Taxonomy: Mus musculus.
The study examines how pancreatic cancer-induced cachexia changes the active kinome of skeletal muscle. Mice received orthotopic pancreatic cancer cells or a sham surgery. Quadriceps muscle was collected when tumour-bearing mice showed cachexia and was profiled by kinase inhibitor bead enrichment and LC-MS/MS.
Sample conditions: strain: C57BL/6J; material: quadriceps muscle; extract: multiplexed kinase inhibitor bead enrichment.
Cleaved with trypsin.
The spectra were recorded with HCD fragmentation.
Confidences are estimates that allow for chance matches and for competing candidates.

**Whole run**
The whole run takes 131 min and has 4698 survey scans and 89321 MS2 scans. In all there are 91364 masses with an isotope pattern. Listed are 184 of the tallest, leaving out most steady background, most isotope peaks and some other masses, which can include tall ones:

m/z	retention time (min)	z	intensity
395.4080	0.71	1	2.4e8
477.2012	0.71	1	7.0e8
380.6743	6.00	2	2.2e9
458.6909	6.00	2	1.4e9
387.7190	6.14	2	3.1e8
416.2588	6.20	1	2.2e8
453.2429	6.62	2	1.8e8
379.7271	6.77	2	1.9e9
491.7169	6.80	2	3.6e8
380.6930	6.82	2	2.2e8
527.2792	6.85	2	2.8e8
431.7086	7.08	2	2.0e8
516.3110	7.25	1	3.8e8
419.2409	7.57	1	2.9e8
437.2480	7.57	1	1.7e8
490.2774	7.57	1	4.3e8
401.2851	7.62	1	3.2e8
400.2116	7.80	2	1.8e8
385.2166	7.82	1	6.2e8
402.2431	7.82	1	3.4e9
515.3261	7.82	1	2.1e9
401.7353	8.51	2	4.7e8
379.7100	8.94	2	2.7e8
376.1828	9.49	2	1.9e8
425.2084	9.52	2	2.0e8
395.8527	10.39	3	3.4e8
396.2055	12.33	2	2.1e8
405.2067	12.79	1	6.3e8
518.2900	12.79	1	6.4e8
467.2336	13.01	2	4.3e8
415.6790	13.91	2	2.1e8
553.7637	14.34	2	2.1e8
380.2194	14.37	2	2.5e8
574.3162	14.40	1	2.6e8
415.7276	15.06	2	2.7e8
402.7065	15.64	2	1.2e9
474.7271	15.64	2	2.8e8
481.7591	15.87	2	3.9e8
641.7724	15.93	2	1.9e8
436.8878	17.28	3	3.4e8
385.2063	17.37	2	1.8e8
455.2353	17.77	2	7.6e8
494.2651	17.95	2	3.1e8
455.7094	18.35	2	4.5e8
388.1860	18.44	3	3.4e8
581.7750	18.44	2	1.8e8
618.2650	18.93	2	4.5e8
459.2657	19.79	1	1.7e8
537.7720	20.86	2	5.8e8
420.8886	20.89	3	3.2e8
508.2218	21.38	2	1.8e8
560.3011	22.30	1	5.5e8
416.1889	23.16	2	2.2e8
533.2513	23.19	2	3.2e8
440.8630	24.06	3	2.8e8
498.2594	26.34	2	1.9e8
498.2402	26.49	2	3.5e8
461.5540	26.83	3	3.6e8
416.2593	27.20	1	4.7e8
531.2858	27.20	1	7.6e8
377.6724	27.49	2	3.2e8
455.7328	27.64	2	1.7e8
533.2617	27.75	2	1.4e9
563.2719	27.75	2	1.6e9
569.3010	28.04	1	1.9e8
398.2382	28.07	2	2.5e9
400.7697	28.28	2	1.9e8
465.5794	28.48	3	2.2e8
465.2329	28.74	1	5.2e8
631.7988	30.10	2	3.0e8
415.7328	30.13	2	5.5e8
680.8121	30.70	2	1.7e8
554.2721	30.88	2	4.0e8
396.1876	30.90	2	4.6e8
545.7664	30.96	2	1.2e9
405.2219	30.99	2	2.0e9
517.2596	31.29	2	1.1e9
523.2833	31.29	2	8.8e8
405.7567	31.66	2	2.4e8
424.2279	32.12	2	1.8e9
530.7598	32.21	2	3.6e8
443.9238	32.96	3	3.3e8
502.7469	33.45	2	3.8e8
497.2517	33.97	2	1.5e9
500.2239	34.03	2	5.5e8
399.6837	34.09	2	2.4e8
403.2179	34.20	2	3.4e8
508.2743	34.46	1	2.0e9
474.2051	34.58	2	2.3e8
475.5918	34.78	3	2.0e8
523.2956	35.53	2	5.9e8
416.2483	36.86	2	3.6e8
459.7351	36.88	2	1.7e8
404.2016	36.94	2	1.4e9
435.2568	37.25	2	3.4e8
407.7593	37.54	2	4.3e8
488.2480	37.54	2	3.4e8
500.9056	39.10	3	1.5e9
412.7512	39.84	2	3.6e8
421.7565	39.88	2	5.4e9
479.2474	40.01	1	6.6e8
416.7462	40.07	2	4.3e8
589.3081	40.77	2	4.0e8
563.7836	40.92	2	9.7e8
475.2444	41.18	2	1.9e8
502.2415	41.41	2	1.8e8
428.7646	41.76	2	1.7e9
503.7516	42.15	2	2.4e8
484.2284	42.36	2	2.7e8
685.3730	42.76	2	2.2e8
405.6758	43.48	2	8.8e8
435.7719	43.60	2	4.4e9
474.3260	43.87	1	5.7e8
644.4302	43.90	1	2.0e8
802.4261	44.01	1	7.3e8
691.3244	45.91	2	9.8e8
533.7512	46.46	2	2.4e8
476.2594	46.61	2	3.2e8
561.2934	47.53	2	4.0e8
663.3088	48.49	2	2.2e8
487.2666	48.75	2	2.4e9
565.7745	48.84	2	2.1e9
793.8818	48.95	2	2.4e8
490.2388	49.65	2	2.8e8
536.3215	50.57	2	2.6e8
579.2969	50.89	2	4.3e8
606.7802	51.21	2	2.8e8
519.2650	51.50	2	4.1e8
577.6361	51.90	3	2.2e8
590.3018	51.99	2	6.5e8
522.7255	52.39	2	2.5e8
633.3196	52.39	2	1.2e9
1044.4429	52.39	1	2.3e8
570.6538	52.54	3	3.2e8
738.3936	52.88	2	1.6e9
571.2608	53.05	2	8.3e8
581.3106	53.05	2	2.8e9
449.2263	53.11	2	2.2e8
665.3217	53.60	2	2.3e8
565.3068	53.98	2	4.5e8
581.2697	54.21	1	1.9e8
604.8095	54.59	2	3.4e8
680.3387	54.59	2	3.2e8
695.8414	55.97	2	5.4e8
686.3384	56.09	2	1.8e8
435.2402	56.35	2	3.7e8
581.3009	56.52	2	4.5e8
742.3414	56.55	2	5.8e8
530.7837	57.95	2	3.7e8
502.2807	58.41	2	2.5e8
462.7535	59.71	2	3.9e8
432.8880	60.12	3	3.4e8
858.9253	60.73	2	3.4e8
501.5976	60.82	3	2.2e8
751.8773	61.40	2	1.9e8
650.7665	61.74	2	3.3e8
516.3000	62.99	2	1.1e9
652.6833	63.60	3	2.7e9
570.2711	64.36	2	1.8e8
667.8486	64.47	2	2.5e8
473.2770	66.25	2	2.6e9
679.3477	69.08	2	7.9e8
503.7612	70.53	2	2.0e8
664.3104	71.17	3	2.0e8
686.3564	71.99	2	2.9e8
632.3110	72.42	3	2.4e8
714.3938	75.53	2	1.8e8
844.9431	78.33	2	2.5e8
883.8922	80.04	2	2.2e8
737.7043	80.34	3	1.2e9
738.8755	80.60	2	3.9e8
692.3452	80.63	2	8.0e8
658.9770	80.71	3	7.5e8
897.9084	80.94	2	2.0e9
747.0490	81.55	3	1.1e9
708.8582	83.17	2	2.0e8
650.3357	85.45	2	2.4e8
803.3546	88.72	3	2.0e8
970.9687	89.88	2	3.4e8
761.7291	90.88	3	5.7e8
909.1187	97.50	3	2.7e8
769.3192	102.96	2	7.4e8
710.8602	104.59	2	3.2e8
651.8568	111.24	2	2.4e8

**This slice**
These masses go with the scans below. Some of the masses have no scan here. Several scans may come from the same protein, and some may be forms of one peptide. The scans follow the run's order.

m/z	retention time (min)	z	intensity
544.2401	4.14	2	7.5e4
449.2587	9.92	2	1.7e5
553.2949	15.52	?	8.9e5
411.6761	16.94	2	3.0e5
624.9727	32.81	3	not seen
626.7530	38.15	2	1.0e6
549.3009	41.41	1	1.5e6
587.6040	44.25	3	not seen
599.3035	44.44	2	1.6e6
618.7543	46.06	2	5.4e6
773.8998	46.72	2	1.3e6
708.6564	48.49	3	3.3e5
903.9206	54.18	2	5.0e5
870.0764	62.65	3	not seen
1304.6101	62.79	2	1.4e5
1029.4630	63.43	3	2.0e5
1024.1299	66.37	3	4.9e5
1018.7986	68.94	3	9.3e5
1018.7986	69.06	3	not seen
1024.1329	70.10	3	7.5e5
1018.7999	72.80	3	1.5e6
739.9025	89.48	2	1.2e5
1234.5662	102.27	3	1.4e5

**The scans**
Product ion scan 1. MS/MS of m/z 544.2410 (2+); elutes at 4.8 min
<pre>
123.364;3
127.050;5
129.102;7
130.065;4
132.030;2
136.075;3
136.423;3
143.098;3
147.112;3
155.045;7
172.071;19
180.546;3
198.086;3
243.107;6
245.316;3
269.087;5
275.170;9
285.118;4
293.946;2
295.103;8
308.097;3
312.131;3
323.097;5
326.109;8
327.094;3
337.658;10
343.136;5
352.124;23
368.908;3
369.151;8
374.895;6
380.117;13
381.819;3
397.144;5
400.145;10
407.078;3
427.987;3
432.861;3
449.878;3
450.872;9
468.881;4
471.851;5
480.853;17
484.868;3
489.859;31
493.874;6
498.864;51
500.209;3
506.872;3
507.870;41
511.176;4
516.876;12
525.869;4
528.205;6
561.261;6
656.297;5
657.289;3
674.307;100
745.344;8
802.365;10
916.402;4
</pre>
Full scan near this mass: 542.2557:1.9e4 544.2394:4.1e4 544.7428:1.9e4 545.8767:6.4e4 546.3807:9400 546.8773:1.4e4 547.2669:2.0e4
Explained peaks:
147.112: y1 +K
275.170: y3 +GA
561.261: y6 +GND
674.307: y7 +P[+15.9949]
337.658: y7^2+
745.344: y8 +A
802.365: y9 +G
916.402: y10 +N
172.071: b2 +GN
343.136: b4 +NG
129.102: y1-18
656.297: y7-18
155.045: b2-17
269.087: b3-17
326.109: b4-17
397.144: b5-17
243.107: int(NGA)
285.118: int(P[+15.9949]GN)
400.145: int(P[+15.9949]GND)
528.205: int(P[+15.9949]GNDGA)
Candidate sequences: {"GNNGAP[+15.9949]GNDGAK": "90%"}

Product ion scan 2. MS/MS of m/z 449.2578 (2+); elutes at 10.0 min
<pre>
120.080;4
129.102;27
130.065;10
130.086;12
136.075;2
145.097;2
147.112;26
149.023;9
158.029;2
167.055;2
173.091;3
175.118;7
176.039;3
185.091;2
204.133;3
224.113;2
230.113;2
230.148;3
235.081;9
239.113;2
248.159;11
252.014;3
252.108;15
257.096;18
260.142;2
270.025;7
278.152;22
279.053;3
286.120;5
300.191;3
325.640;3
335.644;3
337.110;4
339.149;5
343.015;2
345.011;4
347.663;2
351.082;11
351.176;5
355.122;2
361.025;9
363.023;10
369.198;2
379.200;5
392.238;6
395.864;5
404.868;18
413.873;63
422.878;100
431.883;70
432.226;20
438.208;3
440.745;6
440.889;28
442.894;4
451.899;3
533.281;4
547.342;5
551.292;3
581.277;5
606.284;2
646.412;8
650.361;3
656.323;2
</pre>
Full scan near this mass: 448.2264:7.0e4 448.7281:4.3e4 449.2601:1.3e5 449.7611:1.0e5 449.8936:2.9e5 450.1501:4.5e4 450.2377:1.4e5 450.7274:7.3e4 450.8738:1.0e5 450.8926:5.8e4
Explained peaks:
147.112: y1 +K
248.159: y2 +T
547.342: y5 +SLV
646.412: y6 +V
392.238: y7^2+ +H
252.108: b2 +NH
351.176: b3 +V
438.208: b4 +S
551.292: b5 +L
650.361: b6 +V
129.102: y1-18
130.086: y1-17
230.148: y2-18
235.081: b2-17
533.281: b5-18
224.113: a2
440.745: p-17^2+
Candidate sequences: {"NHVSLVTK": "99%"}

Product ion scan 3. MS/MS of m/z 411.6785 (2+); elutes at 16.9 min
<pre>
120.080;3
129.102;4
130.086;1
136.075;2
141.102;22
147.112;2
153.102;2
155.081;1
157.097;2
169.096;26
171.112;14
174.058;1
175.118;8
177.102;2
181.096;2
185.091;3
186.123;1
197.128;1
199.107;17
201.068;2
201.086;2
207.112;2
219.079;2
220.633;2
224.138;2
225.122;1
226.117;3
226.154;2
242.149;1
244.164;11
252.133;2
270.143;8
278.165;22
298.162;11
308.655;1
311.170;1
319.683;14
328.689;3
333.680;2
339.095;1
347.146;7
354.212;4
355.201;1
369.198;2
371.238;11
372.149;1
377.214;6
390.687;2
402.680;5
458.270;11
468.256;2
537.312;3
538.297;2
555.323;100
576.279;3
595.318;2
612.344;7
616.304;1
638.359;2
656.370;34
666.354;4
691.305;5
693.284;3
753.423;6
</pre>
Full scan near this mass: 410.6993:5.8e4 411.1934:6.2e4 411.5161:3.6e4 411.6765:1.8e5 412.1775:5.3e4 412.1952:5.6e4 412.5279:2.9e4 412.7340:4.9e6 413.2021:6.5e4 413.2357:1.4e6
Explained peaks:
147.112: y1 +K
244.164: y2 +P
576.279: y6
691.305: y7 +D
129.102: y1-18
130.086: y1-17
226.154: y2-18
219.079: a2
402.680: p-18^2+
Candidate sequences: {"MDGSGMPK": "75%"}

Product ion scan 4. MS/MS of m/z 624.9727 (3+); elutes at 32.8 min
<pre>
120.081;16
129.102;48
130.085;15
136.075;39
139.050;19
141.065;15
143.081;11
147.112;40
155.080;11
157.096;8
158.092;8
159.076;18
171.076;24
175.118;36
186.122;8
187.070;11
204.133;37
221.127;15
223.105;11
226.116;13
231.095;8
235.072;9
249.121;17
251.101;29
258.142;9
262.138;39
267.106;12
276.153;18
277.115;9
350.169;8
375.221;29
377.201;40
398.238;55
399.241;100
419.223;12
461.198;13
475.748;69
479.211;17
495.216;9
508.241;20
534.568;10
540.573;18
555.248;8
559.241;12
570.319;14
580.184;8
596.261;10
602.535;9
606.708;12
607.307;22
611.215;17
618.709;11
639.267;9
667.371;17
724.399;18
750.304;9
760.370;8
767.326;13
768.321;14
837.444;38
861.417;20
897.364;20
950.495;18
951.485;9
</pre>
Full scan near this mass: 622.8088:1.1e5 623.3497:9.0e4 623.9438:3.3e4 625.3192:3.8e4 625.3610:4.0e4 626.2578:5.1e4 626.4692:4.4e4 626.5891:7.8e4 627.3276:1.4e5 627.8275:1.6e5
Explained peaks:
147.112: y1 +K
204.133: y2 +G
570.319: y6
667.371: y7 +P
724.399: y8 +G
837.444: y9 +P[+15.9949]
419.223: y9^2+
950.495: y10 +P[+15.9949]
475.748: y10^2+
157.096: b2 +VG
130.085: y1-17
186.122: y2-18
129.102: a2
Candidate sequences: {"VGPP[+15.9949]GP[+15.9949]SGNAGP[+15.9949]P[+15.9949]GPP[+15.9949]GPVGK": "15%", "VGP[+15.9949]P[+15.9949]GPSGNAGP[+15.9949]P[+15.9949]GPP[+15.9949]GPVGK": "15%"}

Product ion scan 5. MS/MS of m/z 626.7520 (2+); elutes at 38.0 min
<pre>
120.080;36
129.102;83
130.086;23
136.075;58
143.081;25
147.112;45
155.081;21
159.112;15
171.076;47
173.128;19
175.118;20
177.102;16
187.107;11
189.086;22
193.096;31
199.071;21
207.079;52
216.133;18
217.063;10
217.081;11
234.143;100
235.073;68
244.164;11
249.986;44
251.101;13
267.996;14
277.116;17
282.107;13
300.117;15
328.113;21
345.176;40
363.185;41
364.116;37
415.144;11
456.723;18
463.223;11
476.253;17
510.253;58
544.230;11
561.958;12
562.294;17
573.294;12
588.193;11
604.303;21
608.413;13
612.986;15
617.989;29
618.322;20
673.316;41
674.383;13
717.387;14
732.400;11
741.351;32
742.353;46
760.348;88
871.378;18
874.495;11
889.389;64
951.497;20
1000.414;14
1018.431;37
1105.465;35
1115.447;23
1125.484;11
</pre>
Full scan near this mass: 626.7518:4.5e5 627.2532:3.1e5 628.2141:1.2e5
Explained peaks:
147.112: y1 +K
234.143: y2 +S
363.185: y3 +E
510.253: y4 +F
673.316: y5 +Y
760.348: y6 +S
889.389: y7 +E
1018.431: y8 +E
1105.465: y9 +S
235.073: b2 +M[+15.9949]S
364.116: b3 +E
129.102: y1-18
130.086: y1-17
216.133: y2-18
345.176: y3-18
871.378: y7-18
1000.414: y8-18
544.230: y9-18^2+
171.076: b2-64
217.063: b2-18
300.117: b3-64
207.079: a2
189.086: int(SE-28)
199.071: int(SE-18)
217.081: int(SE)
251.101: int(SY)
277.116: int(FE)
120.080: Imm-F
136.075: Imm-Y
Candidate sequences: {"M[+15.9949]SEESYFESK": "99%"}

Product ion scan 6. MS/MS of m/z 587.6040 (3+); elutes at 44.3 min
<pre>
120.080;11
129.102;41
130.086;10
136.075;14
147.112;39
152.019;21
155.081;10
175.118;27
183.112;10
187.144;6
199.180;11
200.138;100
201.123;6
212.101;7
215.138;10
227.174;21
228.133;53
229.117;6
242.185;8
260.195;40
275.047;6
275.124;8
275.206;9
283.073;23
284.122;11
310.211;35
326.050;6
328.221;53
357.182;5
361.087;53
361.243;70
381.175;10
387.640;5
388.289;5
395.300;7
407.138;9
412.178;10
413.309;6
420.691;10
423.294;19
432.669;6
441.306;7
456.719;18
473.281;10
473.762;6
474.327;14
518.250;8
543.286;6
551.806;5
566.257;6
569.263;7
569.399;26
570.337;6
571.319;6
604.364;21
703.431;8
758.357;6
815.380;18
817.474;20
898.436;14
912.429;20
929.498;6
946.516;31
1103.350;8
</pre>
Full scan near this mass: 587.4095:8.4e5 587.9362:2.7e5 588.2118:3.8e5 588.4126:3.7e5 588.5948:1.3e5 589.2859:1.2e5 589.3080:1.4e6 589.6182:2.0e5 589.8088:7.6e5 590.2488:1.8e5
Explained peaks:
175.118: y1 +R
758.357: y8
815.380: y9 +G
912.429: y10 +P
456.719: y10^2+
566.257: b6
Candidate sequences: {"QGPPGEPGEPGGSGPMGPR": "80%"}

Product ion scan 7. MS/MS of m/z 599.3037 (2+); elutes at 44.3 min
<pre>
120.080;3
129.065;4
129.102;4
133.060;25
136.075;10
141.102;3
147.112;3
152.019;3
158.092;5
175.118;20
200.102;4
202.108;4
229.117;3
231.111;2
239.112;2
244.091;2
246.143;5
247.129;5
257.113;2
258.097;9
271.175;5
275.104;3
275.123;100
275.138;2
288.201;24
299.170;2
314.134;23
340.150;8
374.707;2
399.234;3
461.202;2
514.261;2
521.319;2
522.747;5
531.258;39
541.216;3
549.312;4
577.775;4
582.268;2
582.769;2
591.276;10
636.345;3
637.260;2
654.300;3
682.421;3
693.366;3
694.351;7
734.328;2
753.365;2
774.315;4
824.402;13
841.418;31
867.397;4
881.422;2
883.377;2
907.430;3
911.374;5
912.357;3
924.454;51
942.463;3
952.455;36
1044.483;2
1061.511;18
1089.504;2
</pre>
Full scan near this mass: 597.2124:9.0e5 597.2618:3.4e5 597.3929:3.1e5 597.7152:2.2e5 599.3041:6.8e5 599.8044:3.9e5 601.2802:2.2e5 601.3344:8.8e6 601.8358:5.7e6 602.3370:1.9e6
Explained peaks:
133.060: y1 +N
246.143: y2 +I
129.065: b2 +AG
200.102: b3 +A
299.170: b4 +V
549.312: b6 +LH
636.345: b7 +S
693.366: b8 +G
824.402: b9 +M
952.455: b10 +Q
229.117: y2-17
881.422: y8-18
271.175: a4
521.319: a6
Candidate sequences: {"AGAVLHSGMQIN": "99%"}

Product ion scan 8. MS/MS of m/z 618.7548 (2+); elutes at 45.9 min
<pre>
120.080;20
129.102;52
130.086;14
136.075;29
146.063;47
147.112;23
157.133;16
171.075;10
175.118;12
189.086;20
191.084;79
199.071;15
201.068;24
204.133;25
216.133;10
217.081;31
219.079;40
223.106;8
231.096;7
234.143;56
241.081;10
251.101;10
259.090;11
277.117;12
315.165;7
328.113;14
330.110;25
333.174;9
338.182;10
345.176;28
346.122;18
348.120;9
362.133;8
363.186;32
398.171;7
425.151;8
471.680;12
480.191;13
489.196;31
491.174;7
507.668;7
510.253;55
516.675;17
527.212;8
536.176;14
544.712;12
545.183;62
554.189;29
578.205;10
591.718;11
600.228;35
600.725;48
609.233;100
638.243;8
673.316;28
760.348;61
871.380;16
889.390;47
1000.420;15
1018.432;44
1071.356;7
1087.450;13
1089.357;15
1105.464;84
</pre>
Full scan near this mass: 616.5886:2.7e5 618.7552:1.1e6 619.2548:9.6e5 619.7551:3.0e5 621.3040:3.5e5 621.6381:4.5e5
Against scan 5, the neutral mass is about 15.99 Da lighter. Recurring here: that scan's y2, y3, y4, y5, y6, y7, y8 and y9. Shifted by that mass: scan 5's b2 to 219.079, b3 to 348.120.
Explained peaks:
147.112: y1 +K
234.143: y2 +S
363.186: y3 +E
510.253: y4 +F
673.316: y5 +Y
760.348: y6 +S
889.390: y7 +E
1018.432: y8 +E
1105.464: y9 +S
219.079: b2 +MS
348.120: b3 +E
129.102: y1-18
130.086: y1-17
216.133: y2-18
345.176: y3-18
871.380: y7-18
1000.420: y8-18
1087.450: y9-18
201.068: b2-18
330.110: b3-18
191.084: a2
189.086: int(SE-28)
199.071: int(SE-18)
217.081: int(SE)
223.106: int(SY-28)
231.096: int(EE-28)
241.081: int(EE-18)
251.101: int(SY)
259.090: int(EE)
277.117: int(FE)
328.113: int(SEE-18)
346.122: int(SEE)
398.171: int(SYF)
527.212: int(ESYF)
120.080: Imm-F
136.075: Imm-Y
Candidate sequences: {"MSEESYFESK": "99%"}

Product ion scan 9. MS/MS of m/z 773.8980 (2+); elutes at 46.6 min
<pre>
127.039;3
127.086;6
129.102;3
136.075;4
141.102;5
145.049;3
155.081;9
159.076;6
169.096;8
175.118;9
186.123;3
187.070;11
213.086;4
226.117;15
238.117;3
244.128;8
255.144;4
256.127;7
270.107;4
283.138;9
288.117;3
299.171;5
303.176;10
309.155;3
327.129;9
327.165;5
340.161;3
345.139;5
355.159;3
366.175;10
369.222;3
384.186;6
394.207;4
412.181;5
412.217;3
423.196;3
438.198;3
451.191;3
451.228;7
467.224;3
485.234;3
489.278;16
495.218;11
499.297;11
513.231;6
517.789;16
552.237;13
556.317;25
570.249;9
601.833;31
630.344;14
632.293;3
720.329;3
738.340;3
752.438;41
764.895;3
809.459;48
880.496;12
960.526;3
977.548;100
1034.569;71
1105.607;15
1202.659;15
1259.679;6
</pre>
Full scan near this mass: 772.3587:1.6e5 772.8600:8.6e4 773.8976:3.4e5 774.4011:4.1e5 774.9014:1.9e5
Explained peaks: -
Candidate sequences: no confident match

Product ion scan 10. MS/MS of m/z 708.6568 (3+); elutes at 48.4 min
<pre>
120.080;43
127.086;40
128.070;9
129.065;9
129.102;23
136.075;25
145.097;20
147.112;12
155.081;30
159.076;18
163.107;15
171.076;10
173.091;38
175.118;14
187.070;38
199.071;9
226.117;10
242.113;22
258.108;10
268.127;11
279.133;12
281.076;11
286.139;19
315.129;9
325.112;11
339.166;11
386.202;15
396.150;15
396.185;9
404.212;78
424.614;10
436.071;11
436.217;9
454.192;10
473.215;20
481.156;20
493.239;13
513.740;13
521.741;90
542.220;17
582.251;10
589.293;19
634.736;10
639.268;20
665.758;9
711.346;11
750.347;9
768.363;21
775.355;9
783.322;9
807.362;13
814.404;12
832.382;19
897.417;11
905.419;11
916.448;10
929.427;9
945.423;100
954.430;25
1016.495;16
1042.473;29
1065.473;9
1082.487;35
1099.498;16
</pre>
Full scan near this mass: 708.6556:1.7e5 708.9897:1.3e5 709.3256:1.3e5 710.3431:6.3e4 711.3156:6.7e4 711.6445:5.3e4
Explained peaks:
147.112: y1 +K
929.427: y10
1042.473: y11 +P[+15.9949]
521.741: y11^2+
1099.498: y12 +G
905.419: y20^2+
187.070: b2 +GE
258.108: b3 +A
315.129: b4 +G
582.251: b7 +PP[+15.9949]G
750.347: b9 +PA
807.362: b10 +G
954.430: b11 +F
1082.487: b13 +AG
129.102: y1-18
159.076: a2
226.117: int(AGP)
242.113: int(AGP[+15.9949])
268.127: int(GPP[+15.9949])
339.166: int(AGPP[+15.9949])
396.185: int(P[+15.9949]GPAG)
436.217: int(PP[+15.9949]GPA)
493.239: int(PP[+15.9949]GPAG)
542.220: int(P[+15.9949]GADGQ)
120.080: Imm-F
Candidate sequences: {"GEAGPP[+15.9949]GPAGFAGP[+15.9949]P[+15.9949]GADGQP[+15.9949]GAK": "30%"}

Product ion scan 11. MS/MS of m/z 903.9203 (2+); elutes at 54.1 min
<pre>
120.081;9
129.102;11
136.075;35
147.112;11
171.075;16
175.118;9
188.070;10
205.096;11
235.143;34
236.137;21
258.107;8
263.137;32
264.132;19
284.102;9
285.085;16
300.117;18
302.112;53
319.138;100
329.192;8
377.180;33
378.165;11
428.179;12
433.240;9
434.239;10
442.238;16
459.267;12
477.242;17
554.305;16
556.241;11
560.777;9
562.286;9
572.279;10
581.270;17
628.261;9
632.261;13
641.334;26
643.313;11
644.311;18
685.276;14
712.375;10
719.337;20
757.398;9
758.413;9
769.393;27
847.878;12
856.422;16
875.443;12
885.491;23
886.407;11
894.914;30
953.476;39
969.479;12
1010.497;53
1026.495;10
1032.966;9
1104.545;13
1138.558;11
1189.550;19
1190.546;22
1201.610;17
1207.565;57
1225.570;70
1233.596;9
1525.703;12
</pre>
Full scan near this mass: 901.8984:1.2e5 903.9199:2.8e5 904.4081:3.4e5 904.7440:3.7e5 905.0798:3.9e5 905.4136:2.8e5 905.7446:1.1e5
Explained peaks:
175.118: y1 +R
329.192: y3 +GP
554.305: y6 +GPA
641.334: y7 +S
712.375: y8 +A
769.393: y9 +G
856.422: y10 +S
953.476: y11 +P
477.242: y11^2+
1010.497: y12 +G
1138.558: y13 +Q
560.777: y13-18^2+
894.914: p-18^2+
Candidate sequences: {"GSPGSPGEQGPSGASGPAGPR": "99%"}

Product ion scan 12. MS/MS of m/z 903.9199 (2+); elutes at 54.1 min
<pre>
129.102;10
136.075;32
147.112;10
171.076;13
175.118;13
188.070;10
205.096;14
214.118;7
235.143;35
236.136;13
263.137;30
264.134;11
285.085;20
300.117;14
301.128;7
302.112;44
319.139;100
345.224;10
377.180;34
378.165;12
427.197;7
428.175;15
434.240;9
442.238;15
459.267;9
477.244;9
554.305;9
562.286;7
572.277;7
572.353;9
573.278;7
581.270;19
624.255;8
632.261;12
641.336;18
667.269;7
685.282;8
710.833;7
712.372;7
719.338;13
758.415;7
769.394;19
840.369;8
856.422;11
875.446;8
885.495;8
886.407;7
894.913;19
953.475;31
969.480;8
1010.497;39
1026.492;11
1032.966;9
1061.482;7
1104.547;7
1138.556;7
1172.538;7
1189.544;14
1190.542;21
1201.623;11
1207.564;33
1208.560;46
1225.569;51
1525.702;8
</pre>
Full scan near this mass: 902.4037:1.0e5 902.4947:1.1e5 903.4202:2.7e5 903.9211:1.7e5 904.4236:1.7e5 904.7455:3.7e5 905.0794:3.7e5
Same precursor as scan 11 and at about the same time. Recurring here: that scan's y7, y8, y9, y10, y11, y11^2+, y12 and y13.
Explained peaks:
175.118: y1 +R
554.305: y6
641.336: y7 +S
712.372: y8 +A
769.394: y9 +G
856.422: y10 +S
953.475: y11 +P
477.244: y11^2+
1010.497: y12 +G
1138.556: y13 +Q
214.118: a3
894.913: p-18^2+
Candidate sequences: {"GSPGSPGEQGPSGASGPAGPR": "90%"}

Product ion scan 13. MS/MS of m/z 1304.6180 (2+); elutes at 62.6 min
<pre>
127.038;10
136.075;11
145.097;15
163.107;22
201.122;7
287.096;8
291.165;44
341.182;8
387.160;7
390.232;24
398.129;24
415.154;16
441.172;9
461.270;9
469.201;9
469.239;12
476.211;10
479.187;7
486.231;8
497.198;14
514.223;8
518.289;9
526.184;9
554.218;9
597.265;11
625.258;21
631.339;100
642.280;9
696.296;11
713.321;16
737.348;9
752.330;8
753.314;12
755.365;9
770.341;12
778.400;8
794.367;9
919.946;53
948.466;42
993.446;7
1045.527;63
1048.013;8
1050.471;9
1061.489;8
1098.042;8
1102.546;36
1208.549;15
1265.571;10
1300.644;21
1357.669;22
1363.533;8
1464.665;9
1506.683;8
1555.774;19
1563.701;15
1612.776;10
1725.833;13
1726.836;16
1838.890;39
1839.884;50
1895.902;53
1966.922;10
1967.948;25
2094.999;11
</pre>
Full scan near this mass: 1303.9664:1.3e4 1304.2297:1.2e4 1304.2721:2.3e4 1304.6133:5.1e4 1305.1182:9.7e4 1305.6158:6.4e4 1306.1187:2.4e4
Explained peaks: -
Candidate sequences: no peptide assigned

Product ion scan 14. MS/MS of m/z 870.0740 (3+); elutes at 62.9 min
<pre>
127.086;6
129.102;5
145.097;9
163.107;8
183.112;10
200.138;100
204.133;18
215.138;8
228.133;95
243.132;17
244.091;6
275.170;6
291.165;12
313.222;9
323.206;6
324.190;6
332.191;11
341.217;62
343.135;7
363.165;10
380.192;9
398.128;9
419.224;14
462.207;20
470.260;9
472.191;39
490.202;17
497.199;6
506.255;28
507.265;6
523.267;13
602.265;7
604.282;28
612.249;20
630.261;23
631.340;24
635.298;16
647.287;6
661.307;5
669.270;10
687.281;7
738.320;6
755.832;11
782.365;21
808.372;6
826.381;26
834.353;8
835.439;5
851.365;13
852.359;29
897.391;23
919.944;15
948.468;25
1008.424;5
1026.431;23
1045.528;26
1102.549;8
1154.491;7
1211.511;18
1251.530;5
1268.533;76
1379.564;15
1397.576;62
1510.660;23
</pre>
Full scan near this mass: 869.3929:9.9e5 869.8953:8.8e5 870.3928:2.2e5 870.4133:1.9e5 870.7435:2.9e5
Explained peaks: -
Candidate sequences: no reliable match

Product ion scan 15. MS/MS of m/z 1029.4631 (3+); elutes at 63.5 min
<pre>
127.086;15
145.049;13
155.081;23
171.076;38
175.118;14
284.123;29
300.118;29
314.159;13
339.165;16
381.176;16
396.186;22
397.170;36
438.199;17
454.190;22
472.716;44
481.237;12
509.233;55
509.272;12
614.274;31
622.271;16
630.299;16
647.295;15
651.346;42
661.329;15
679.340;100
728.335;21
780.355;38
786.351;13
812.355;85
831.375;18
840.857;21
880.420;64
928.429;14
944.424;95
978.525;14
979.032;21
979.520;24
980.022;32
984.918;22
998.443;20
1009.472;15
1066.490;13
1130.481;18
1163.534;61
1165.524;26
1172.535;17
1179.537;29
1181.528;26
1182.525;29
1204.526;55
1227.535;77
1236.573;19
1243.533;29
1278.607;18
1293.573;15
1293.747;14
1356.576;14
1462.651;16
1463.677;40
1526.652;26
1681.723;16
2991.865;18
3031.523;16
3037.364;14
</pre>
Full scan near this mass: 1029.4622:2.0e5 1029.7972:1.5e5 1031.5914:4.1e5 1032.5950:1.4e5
Explained peaks:
175.118: y1 +R
630.299: y6
831.375: y9 +GGS
944.424: y10 +P[+15.9949]
472.716: y10^2+
1130.481: y12 +GE
1227.535: y13 +P
614.274: y13^2+
1356.576: y14 +E
1526.652: y16 +P[+15.9949]G
812.355: y17^2+ +P
840.857: y18^2+ +G
1204.526: y25^2+
679.340: b8
1278.607: b14
1463.677: b16 +QG
661.329: b8-18
651.346: a8
284.123: int(GEP)
300.118: int(P[+15.9949]GE)
339.165: int(PP[+15.9949]GA)
381.176: int(P[+15.9949]GPP[+15.9949])
396.186: int(P[+15.9949]GPQ)
397.170: int(PP[+15.9949]GE)
438.199: int(P[+15.9949]GPP[+15.9949]G)
454.190: int(P[+15.9949]GEPG)
509.233: int(P[+15.9949]GPP[+15.9949]GA)
Candidate sequences: {"GLP[+15.9949]GPP[+15.9949]GAP[+15.9949]GPQGFQGPP[+15.9949]GEPGEP[+15.9949]GGSGP[+15.9949]MGPR": "30%", "GLP[+15.9949]GP[+15.9949]PGAP[+15.9949]GPQGFQGPP[+15.9949]GEPGEP[+15.9949]GGSGPM[+15.9949]GPR": "5%"}

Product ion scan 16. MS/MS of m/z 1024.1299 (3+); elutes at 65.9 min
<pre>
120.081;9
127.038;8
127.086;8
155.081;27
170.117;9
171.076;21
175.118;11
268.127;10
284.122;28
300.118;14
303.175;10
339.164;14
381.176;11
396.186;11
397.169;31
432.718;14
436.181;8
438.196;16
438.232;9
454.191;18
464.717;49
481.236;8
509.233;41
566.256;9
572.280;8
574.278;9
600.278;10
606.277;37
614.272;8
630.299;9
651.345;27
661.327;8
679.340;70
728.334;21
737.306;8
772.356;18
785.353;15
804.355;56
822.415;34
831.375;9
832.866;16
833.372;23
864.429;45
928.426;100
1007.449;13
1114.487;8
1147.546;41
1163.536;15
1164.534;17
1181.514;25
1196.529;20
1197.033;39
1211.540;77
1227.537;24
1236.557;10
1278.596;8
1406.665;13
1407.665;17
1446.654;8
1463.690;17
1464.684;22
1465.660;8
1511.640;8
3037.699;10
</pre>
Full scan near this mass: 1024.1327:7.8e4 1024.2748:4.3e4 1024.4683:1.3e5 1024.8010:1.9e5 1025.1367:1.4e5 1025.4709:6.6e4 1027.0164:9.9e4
Explained peaks:
175.118: y1 +R
630.299: y6
831.375: y9 +GGS
928.426: y10 +P
464.717: y10^2+
1114.487: y12 +GE
1211.540: y13 +P
606.277: y13^2+
804.355: y17^2+
832.866: y18^2+ +G
1196.529: y25^2+
438.232: b5
679.340: b8 +P[+15.9949]GA
1278.596: b14
1406.665: b15 +Q
1463.690: b16 +G
864.429: y10-64
432.718: y10-64^2+
1147.546: y13-64
574.278: y13-64^2+
772.356: y17-64^2+
1164.534: y25-64^2+
661.327: b8-18
1446.654: b16-17
651.345: a8
127.086: int(GP-28)
155.081: int(GP)
171.076: int(P[+15.9949]G)
268.127: int(P[+15.9949]GP)
284.122: int(GEP)
300.118: int(P[+15.9949]GE)
339.164: int(PP[+15.9949]GA)
381.176: int(P[+15.9949]GPP[+15.9949])
396.186: int(P[+15.9949]GPQ)
397.169: int(PP[+15.9949]GE)
438.196: int(P[+15.9949]GPP[+15.9949]G)
454.191: int(P[+15.9949]GEPG)
509.233: int(P[+15.9949]GPP[+15.9949]GA)
600.278: int(P[+15.9949]GPQGF)
120.081: Imm-F
833.372: y18^2+ isotope
1197.033: y25^2+ isotope
1407.665: b15 isotope
1464.684: b16 isotope
Candidate sequences: {"GLP[+15.9949]GPP[+15.9949]GAP[+15.9949]GPQGFQGPP[+15.9949]GEPGEPGGSGPM[+15.9949]GPR": "20%", "GLP[+15.9949]GPP[+15.9949]GAP[+15.9949]GPQGFQGPP[+15.9949]GEPGEPGGSGP[+15.9949]MGPR": "5%", "GLP[+15.9949]GPP[+15.9949]GAP[+15.9949]GPQGFQGPP[+15.9949]GEPGEPGGSGPMGP[+15.9949]R": "5%"}

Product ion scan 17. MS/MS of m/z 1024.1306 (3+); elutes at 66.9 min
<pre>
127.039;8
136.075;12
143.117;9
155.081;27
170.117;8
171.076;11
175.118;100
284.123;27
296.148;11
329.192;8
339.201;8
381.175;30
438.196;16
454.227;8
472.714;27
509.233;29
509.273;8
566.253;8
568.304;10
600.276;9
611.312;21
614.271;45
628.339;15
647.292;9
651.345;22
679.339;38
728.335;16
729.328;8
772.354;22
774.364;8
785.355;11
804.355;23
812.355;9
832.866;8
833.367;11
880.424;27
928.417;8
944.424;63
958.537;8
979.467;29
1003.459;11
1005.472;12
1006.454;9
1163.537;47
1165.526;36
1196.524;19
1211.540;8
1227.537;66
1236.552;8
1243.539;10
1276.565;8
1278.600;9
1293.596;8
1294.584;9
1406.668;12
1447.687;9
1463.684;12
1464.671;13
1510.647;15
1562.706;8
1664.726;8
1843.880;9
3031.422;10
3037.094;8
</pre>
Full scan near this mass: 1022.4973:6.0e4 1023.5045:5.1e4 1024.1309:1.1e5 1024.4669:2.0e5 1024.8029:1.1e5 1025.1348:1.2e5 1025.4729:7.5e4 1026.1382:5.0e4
Explained peaks:
175.118: y1 +R
329.192: y3 +GP
944.424: y10
472.714: y10^2+
1227.537: y13 +PGE
614.271: y13^2+
1510.647: y16 +PGE
804.355: y17^2+ +P
1664.726: y18 +G
832.866: y18^2+
1196.524: y25^2+
679.339: b8
1278.600: b14
1406.668: b15 +Q
1463.684: b16 +G
880.424: y10-64
1163.537: y13-64
772.354: y17-64^2+
143.117: a2
651.345: a8
155.081: int(GP)
171.076: int(P[+15.9949]G)
284.123: int(PGE)
381.175: int(P[+15.9949]GPP[+15.9949])
438.196: int(P[+15.9949]GPP[+15.9949]G)
509.233: int(P[+15.9949]GPP[+15.9949]GA)
600.276: int(P[+15.9949]GPQGF)
833.367: y18^2+ isotope
Candidate sequences: {"GLP[+15.9949]GPP[+15.9949]GAP[+15.9949]GPQGFQGPPGEPGEP[+15.9949]GGSGPM[+15.9949]GPR": "20%", "GLP[+15.9949]GP[+15.9949]PGAP[+15.9949]GPQGFQGPPGEPGEP[+15.9949]GGSGPM[+15.9949]GPR": "10%"}

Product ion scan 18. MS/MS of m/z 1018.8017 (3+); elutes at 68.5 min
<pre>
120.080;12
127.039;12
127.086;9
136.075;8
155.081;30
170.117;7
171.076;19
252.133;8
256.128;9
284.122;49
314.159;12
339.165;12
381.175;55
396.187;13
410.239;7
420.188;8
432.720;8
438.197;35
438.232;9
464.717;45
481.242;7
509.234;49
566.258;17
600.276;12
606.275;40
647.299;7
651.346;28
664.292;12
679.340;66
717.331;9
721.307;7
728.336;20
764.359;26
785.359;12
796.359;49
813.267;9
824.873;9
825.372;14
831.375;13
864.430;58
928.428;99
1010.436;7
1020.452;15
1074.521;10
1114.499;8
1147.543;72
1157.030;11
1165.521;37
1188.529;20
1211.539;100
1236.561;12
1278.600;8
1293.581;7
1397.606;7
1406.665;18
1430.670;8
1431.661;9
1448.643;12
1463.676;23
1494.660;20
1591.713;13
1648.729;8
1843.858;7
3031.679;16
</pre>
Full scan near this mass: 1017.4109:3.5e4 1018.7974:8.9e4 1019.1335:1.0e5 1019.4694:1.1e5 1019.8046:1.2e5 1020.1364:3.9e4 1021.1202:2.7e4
Explained peaks:
717.331: y7
831.375: y9 +GG
928.428: y10 +P
464.717: y10^2+
1114.499: y12 +GE
1211.539: y13 +P
606.275: y13^2+
1397.606: y15 +GE
1494.660: y16 +P
1591.713: y17 +P
796.359: y17^2+
1648.729: y18 +G
824.873: y18^2+
1188.529: y25^2+
438.232: b5
679.340: b8 +P[+15.9949]GA
1074.521: b12
1278.600: b14 +GF
1406.665: b15 +Q
1463.676: b16 +G
1843.858: b20
864.430: y10-64
432.720: y10-64^2+
1147.543: y13-64
1430.670: y16-64
764.359: y17-64^2+
410.239: a5
651.346: a8
127.086: int(GP-28)
155.081: int(GP)
171.076: int(P[+15.9949]G)
252.133: int(GPP)
284.122: int(PGE)
339.165: int(PP[+15.9949]GA)
381.175: int(P[+15.9949]GPP[+15.9949])
396.187: int(P[+15.9949]GPQ)
438.197: int(P[+15.9949]GPP[+15.9949]G)
509.234: int(P[+15.9949]GPP[+15.9949]GA)
600.276: int(P[+15.9949]GPQGF)
120.080: Imm-F
825.372: y18^2+ isotope
Candidate sequences: {"GLP[+15.9949]GPP[+15.9949]GAP[+15.9949]GPQGFQGPPGEPGEPGGSGPM[+15.9949]GPR": "20%", "GLP[+15.9949]GPP[+15.9949]GAP[+15.9949]GPQGFQGPPGEPGEPGGSGP[+15.9949]MGPR": "5%", "GLP[+15.9949]GPP[+15.9949]GAP[+15.9949]GPQGFQGPPGEPGEPGGSGPMGP[+15.9949]R": "5%"}

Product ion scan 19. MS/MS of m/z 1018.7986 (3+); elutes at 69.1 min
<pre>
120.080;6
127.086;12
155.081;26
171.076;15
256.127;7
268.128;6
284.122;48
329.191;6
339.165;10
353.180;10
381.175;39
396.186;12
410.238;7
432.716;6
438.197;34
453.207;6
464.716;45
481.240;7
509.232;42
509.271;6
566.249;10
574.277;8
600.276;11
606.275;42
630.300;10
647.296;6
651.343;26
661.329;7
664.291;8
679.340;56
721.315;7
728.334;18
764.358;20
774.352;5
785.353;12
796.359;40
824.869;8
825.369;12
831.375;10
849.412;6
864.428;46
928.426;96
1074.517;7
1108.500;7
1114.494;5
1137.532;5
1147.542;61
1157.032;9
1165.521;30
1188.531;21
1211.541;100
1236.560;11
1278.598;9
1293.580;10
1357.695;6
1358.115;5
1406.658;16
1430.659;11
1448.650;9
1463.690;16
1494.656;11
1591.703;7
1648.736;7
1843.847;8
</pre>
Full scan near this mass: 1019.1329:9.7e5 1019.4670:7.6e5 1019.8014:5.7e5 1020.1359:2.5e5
Explained peaks:
329.191: y3 +GPR
630.300: y6 +GPM[+15.9949]
774.352: y8 +GS
831.375: y9 +G
928.426: y10 +P
464.716: y10^2+
1114.494: y12 +GE
1211.541: y13 +P
606.275: y13^2+
1494.656: y16 +PGE
1591.703: y17 +P
796.359: y17^2+
1648.736: y18 +G
824.869: y18^2+
1188.531: y25^2+
679.340: b8
849.412: b10 +P[+15.9949]G
1074.517: b12 +PQ
1278.598: b14 +GF
1406.658: b15 +Q
1463.690: b16 +G
1843.847: b20
864.428: y10-64
432.716: y10-64^2+
1147.542: y13-64
574.277: y13-64^2+
1430.659: y16-64
764.358: y17-64^2+
661.329: b8-18
651.343: a8
127.086: int(GP-28)
155.081: int(GP)
171.076: int(P[+15.9949]G)
268.128: int(P[+15.9949]GP)
284.122: int(PGE)
339.165: int(PP[+15.9949]GA)
381.175: int(P[+15.9949]GPP[+15.9949])
396.186: int(P[+15.9949]GPQ)
438.197: int(P[+15.9949]GPP[+15.9949]G)
453.207: int(P[+15.9949]GPQG)
509.232: int(P[+15.9949]GPP[+15.9949]GA)
600.276: int(P[+15.9949]GPQGF)
120.080: Imm-F
825.369: y18^2+ isotope
Candidate sequences: {"GLP[+15.9949]GPP[+15.9949]GAP[+15.9949]GPQGFQGPPGEPGEPGGSGPM[+15.9949]GPR": "25%", "GLP[+15.9949]GPP[+15.9949]GAP[+15.9949]GPQGFQGPPGEPGEPGGSGP[+15.9949]MGPR": "10%"}

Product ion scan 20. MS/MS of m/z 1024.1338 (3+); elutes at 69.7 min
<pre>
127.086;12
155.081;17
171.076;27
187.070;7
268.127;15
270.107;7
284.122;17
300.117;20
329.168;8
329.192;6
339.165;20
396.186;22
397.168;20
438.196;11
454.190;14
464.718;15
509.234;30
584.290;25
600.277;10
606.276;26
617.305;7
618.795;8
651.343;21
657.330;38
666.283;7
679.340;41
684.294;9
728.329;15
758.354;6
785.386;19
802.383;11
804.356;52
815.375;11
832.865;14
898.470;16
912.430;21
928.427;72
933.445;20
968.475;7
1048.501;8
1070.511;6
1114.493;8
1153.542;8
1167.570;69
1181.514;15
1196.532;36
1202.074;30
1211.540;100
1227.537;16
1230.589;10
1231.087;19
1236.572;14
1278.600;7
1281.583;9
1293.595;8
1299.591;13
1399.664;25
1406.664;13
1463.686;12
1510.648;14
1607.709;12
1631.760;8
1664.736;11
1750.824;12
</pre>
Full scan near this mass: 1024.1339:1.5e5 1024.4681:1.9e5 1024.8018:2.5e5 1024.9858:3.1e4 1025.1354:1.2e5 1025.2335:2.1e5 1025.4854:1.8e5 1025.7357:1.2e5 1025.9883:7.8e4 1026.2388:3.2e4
Explained peaks:
329.192: y3 +GPR
758.354: y8
815.375: y9 +G
928.427: y10 +P[+15.9949]
464.718: y10^2+
1114.493: y12 +GE
1211.540: y13 +P
606.276: y13^2+
1510.648: y16 +P[+15.9949]GE
1607.709: y17 +P
804.356: y17^2+
1664.736: y18 +G
832.865: y18^2+
1196.532: y25^2+
679.340: b8
1278.600: b14
1406.664: b15 +Q
1463.686: b16 +G
651.343: a8
268.127: int(P[+15.9949]GP)
284.122: int(GEP)
300.117: int(P[+15.9949]GE)
339.165: int(PP[+15.9949]GA)
396.186: int(P[+15.9949]GPQ)
397.168: int(PP[+15.9949]GE)
438.196: int(P[+15.9949]GPP[+15.9949]G)
454.190: int(P[+15.9949]GEPG)
509.234: int(P[+15.9949]GPP[+15.9949]GA)
600.277: int(P[+15.9949]GPQGF)
Candidate sequences: {"GLP[+15.9949]GPP[+15.9949]GAP[+15.9949]GPQGFQGPP[+15.9949]GEPGEP[+15.9949]GGSGPMGPR": "30%"}

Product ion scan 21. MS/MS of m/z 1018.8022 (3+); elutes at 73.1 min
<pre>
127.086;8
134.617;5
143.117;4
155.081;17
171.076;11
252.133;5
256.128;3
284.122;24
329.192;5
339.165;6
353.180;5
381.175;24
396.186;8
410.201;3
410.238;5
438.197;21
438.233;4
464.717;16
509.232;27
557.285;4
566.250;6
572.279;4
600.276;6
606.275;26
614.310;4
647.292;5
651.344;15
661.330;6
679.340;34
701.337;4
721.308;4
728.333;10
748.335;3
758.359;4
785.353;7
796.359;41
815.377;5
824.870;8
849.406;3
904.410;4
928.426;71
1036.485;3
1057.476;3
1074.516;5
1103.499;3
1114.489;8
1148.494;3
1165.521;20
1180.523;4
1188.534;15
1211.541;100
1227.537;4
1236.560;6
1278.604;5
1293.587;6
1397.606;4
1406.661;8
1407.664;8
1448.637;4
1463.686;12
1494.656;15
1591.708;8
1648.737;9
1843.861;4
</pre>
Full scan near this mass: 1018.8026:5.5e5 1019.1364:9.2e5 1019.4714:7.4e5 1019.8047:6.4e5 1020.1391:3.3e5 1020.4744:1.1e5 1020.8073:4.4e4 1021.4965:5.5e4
Explained peaks:
329.192: y3 +GPR
557.285: y5 +PM
614.310: y6 +G
701.337: y7 +S
758.359: y8 +G
815.377: y9 +G
928.426: y10 +P[+15.9949]
464.717: y10^2+
1057.476: y11 +E
1114.489: y12 +G
1211.541: y13 +P
606.275: y13^2+
1397.606: y15 +GE
1494.656: y16 +P
1591.708: y17 +P
796.359: y17^2+
1648.737: y18 +G
824.870: y18^2+
1103.499: y23^2+
1188.534: y25^2+ +P[+15.9949]G
438.233: b5
679.340: b8 +P[+15.9949]GA
849.406: b10 +P[+15.9949]G
1074.516: b12 +PQ
1278.604: b14 +GF
1406.661: b15 +Q
1463.686: b16 +G
1843.861: b20
661.330: b8-18
143.117: a2
410.238: a5
651.344: a8
127.086: int(GP-28)
155.081: int(GP)
171.076: int(P[+15.9949]G)
252.133: int(GPP)
284.122: int(PGE)
339.165: int(PP[+15.9949]GA)
381.175: int(P[+15.9949]GPP[+15.9949])
396.186: int(P[+15.9949]GPQ)
438.197: int(P[+15.9949]GPP[+15.9949]G)
509.232: int(P[+15.9949]GPP[+15.9949]GA)
600.276: int(P[+15.9949]GPQGF)
1407.664: b15 isotope
Candidate sequences: {"GLP[+15.9949]GPP[+15.9949]GAP[+15.9949]GPQGFQGPPGEPGEP[+15.9949]GGSGPMGPR": "65%"}

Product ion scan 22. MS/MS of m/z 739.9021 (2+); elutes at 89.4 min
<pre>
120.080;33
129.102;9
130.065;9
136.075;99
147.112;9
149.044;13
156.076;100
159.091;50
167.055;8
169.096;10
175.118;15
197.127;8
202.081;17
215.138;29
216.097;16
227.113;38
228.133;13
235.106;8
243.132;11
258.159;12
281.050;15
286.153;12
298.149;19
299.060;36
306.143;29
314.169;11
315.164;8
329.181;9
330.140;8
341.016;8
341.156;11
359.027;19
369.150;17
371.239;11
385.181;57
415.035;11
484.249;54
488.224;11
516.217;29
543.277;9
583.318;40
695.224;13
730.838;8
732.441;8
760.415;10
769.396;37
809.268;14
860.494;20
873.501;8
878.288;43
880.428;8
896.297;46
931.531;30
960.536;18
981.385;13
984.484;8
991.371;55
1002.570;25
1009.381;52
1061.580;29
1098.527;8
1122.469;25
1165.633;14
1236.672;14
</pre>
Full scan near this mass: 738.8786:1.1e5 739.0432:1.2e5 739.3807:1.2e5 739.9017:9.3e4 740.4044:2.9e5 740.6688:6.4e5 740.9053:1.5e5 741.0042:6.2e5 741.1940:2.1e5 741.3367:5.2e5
Explained peaks:
175.118: y1 +R
371.239: y3 +PV
732.441: y6 +TFL
860.494: y8 +GA
931.531: y9 +A
1002.570: y10 +A
1165.633: y11 +Y
583.318: y11^2+
1236.672: y12 +A
243.132: b2 +EI
314.169: b3 +A
215.138: a2
306.143: int(AYA)
120.080: Imm-F
136.075: Imm-Y
Candidate sequences: {"EIAYAAGATFLPVR": "98%"}

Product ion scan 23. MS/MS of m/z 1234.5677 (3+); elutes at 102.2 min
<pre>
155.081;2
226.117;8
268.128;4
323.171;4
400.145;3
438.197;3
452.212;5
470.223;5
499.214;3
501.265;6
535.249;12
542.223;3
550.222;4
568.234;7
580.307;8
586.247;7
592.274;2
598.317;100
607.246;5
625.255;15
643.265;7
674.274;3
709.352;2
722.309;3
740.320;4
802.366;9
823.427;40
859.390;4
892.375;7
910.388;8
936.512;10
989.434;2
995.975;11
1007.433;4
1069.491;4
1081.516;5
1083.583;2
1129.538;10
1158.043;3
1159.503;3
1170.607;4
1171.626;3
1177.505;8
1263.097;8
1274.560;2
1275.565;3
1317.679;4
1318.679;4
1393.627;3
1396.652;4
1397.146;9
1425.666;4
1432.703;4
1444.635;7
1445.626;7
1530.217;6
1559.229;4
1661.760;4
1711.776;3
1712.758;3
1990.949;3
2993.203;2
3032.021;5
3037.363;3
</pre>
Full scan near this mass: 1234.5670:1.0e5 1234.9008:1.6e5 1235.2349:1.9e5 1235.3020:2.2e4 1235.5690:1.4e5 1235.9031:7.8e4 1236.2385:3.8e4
Explained peaks:
501.265: y4
598.317: y5 +P
823.427: y7 +PQ
936.512: y8 +L
1083.583: y9 +F
1170.607: y10 +S
1317.679: y11 +F
1432.703: y12 +D
1990.949: y18
995.975: y18^2+
1129.538: y21^2+ +PP[+15.9949]G
1158.043: y22^2+ +G
1263.097: y24^2+ +PP[+15.9949]
1396.652: y27^2+ +PP[+15.9949]G
1530.217: y30^2+ +PP[+15.9949]G
586.247: b7
643.265: b8 +G
740.320: b9 +P
910.388: b11 +P[+15.9949]G
1007.433: b12 +P
1177.505: b14 +P[+15.9949]G
1274.560: b15 +P
1444.635: b17 +P[+15.9949]G
580.307: y5-18
709.352: y6-17
400.145: b5-18
568.234: b7-18
625.255: b8-18
722.309: b9-18
892.375: b11-18
989.434: b12-18
1159.503: b14-18
155.081: int(GP)
226.117: int(PQ)
268.128: int(GPP[+15.9949])
323.171: int(PQP)
438.197: int(P[+15.9949]GPP[+15.9949]G)
452.212: int(PPQE)
535.249: int(PP[+15.9949]GPP[+15.9949]G)
1275.565: b15 isotope
1318.679: y11 isotope
1397.146: y27^2+ isotope
1445.626: b17 isotope
Candidate sequences: {"TGDSGPAGPP[+15.9949]GPP[+15.9949]GPP[+15.9949]GPP[+15.9949]GPPSGGYDFSFLPQPPQEK": "35%"}

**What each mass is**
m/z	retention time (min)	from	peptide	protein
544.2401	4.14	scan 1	GNNGAP[+15.9949]GNDGAK	Col1a1
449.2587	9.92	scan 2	NHVSLVTK	Klhl40
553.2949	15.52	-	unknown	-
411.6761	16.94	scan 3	MDGSGMPK (uncertain)	Camk2d, if the peptide is right
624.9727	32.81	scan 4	VGPP[+15.9949]GP[+15.9949]SGNAGP[+15.9949]P[+15.9949]GPP[+15.9949]GPVGK (only a guess)	Col1a1, if the peptide is right
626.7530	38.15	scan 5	M[+15.9949]SEESYFESK	Map3k20
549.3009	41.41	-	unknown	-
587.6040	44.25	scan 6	QGPPGEPGEPGGSGPMGPR (uncertain)	Col1a1, if the peptide is right
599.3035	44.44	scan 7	AGAVLHSGMQIN	Map3k20
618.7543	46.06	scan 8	MSEESYFESK	Map3k20
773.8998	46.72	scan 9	unknown	-
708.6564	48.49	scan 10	GEAGPP[+15.9949]GPAGFAGP[+15.9949]P[+15.9949]GADGQP[+15.9949]GAK (only a guess)	Col1a1, if the peptide is right
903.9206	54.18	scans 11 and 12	GSPGSPGEQGPSGASGPAGPR	Col1a1
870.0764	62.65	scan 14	unknown	-
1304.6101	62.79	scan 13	unknown	-
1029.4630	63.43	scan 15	GLP[+15.9949]GPP[+15.9949]GAP[+15.9949]GPQGFQGPP[+15.9949]GEPGEP[+15.9949]GGSGP[+15.9949]MGPR (only a guess)	Col1a1, if the peptide is right
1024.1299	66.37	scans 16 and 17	GLP[+15.9949]GPP[+15.9949]GAP[+15.9949]GPQGFQGPP[+15.9949]GEPGEPGGSGPM[+15.9949]GPR (only a guess)	Col1a1, if the peptide is right
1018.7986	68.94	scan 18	GLP[+15.9949]GPP[+15.9949]GAP[+15.9949]GPQGFQGPPGEPGEPGGSGPM[+15.9949]GPR (only a guess)	Col1a1, if the peptide is right
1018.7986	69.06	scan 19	GLP[+15.9949]GPP[+15.9949]GAP[+15.9949]GPQGFQGPPGEPGEPGGSGPM[+15.9949]GPR (only a guess)	Col1a1, if the peptide is right
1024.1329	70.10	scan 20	GLP[+15.9949]GPP[+15.9949]GAP[+15.9949]GPQGFQGPP[+15.9949]GEPGEP[+15.9949]GGSGPMGPR (only a guess)	Col1a1, if the peptide is right
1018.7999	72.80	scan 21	GLP[+15.9949]GPP[+15.9949]GAP[+15.9949]GPQGFQGPPGEPGEP[+15.9949]GGSGPMGPR (uncertain)	Col1a1, if the peptide is right
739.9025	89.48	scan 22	EIAYAAGATFLPVR	Klhl40
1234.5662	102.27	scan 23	TGDSGPAGPP[+15.9949]GPP[+15.9949]GPP[+15.9949]GPP[+15.9949]GPPSGGYDFSFLPQPPQEK (only a guess)	Col1a1, if the peptide is right

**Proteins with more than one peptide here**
- Scans 1, 11 and 12: 2 peptides of Collagen alpha-1(I) chain (Col1a1, P11087). These scans cover residues 687-698 and 1110-1130 of its 1453 residues. Scans 4, 6, 10, 15, 16, 17, 18, 19, 20, 21 and 23 may belong here too.
- Scans 2 and 22: 2 peptides of Kelch-like protein 40 (Klhl40, Q9D783). These scans cover residues 350-357 and 599-612 of its 621 residues.
- Scans 5, 7 and 8: 2 peptides of Isoform ZAKbeta of Mitogen-activated protein kinase kinase kinase 20 (Map3k20, Q9ESL4-2). These scans cover residues 338-347 and 392-403 of its 454 residues.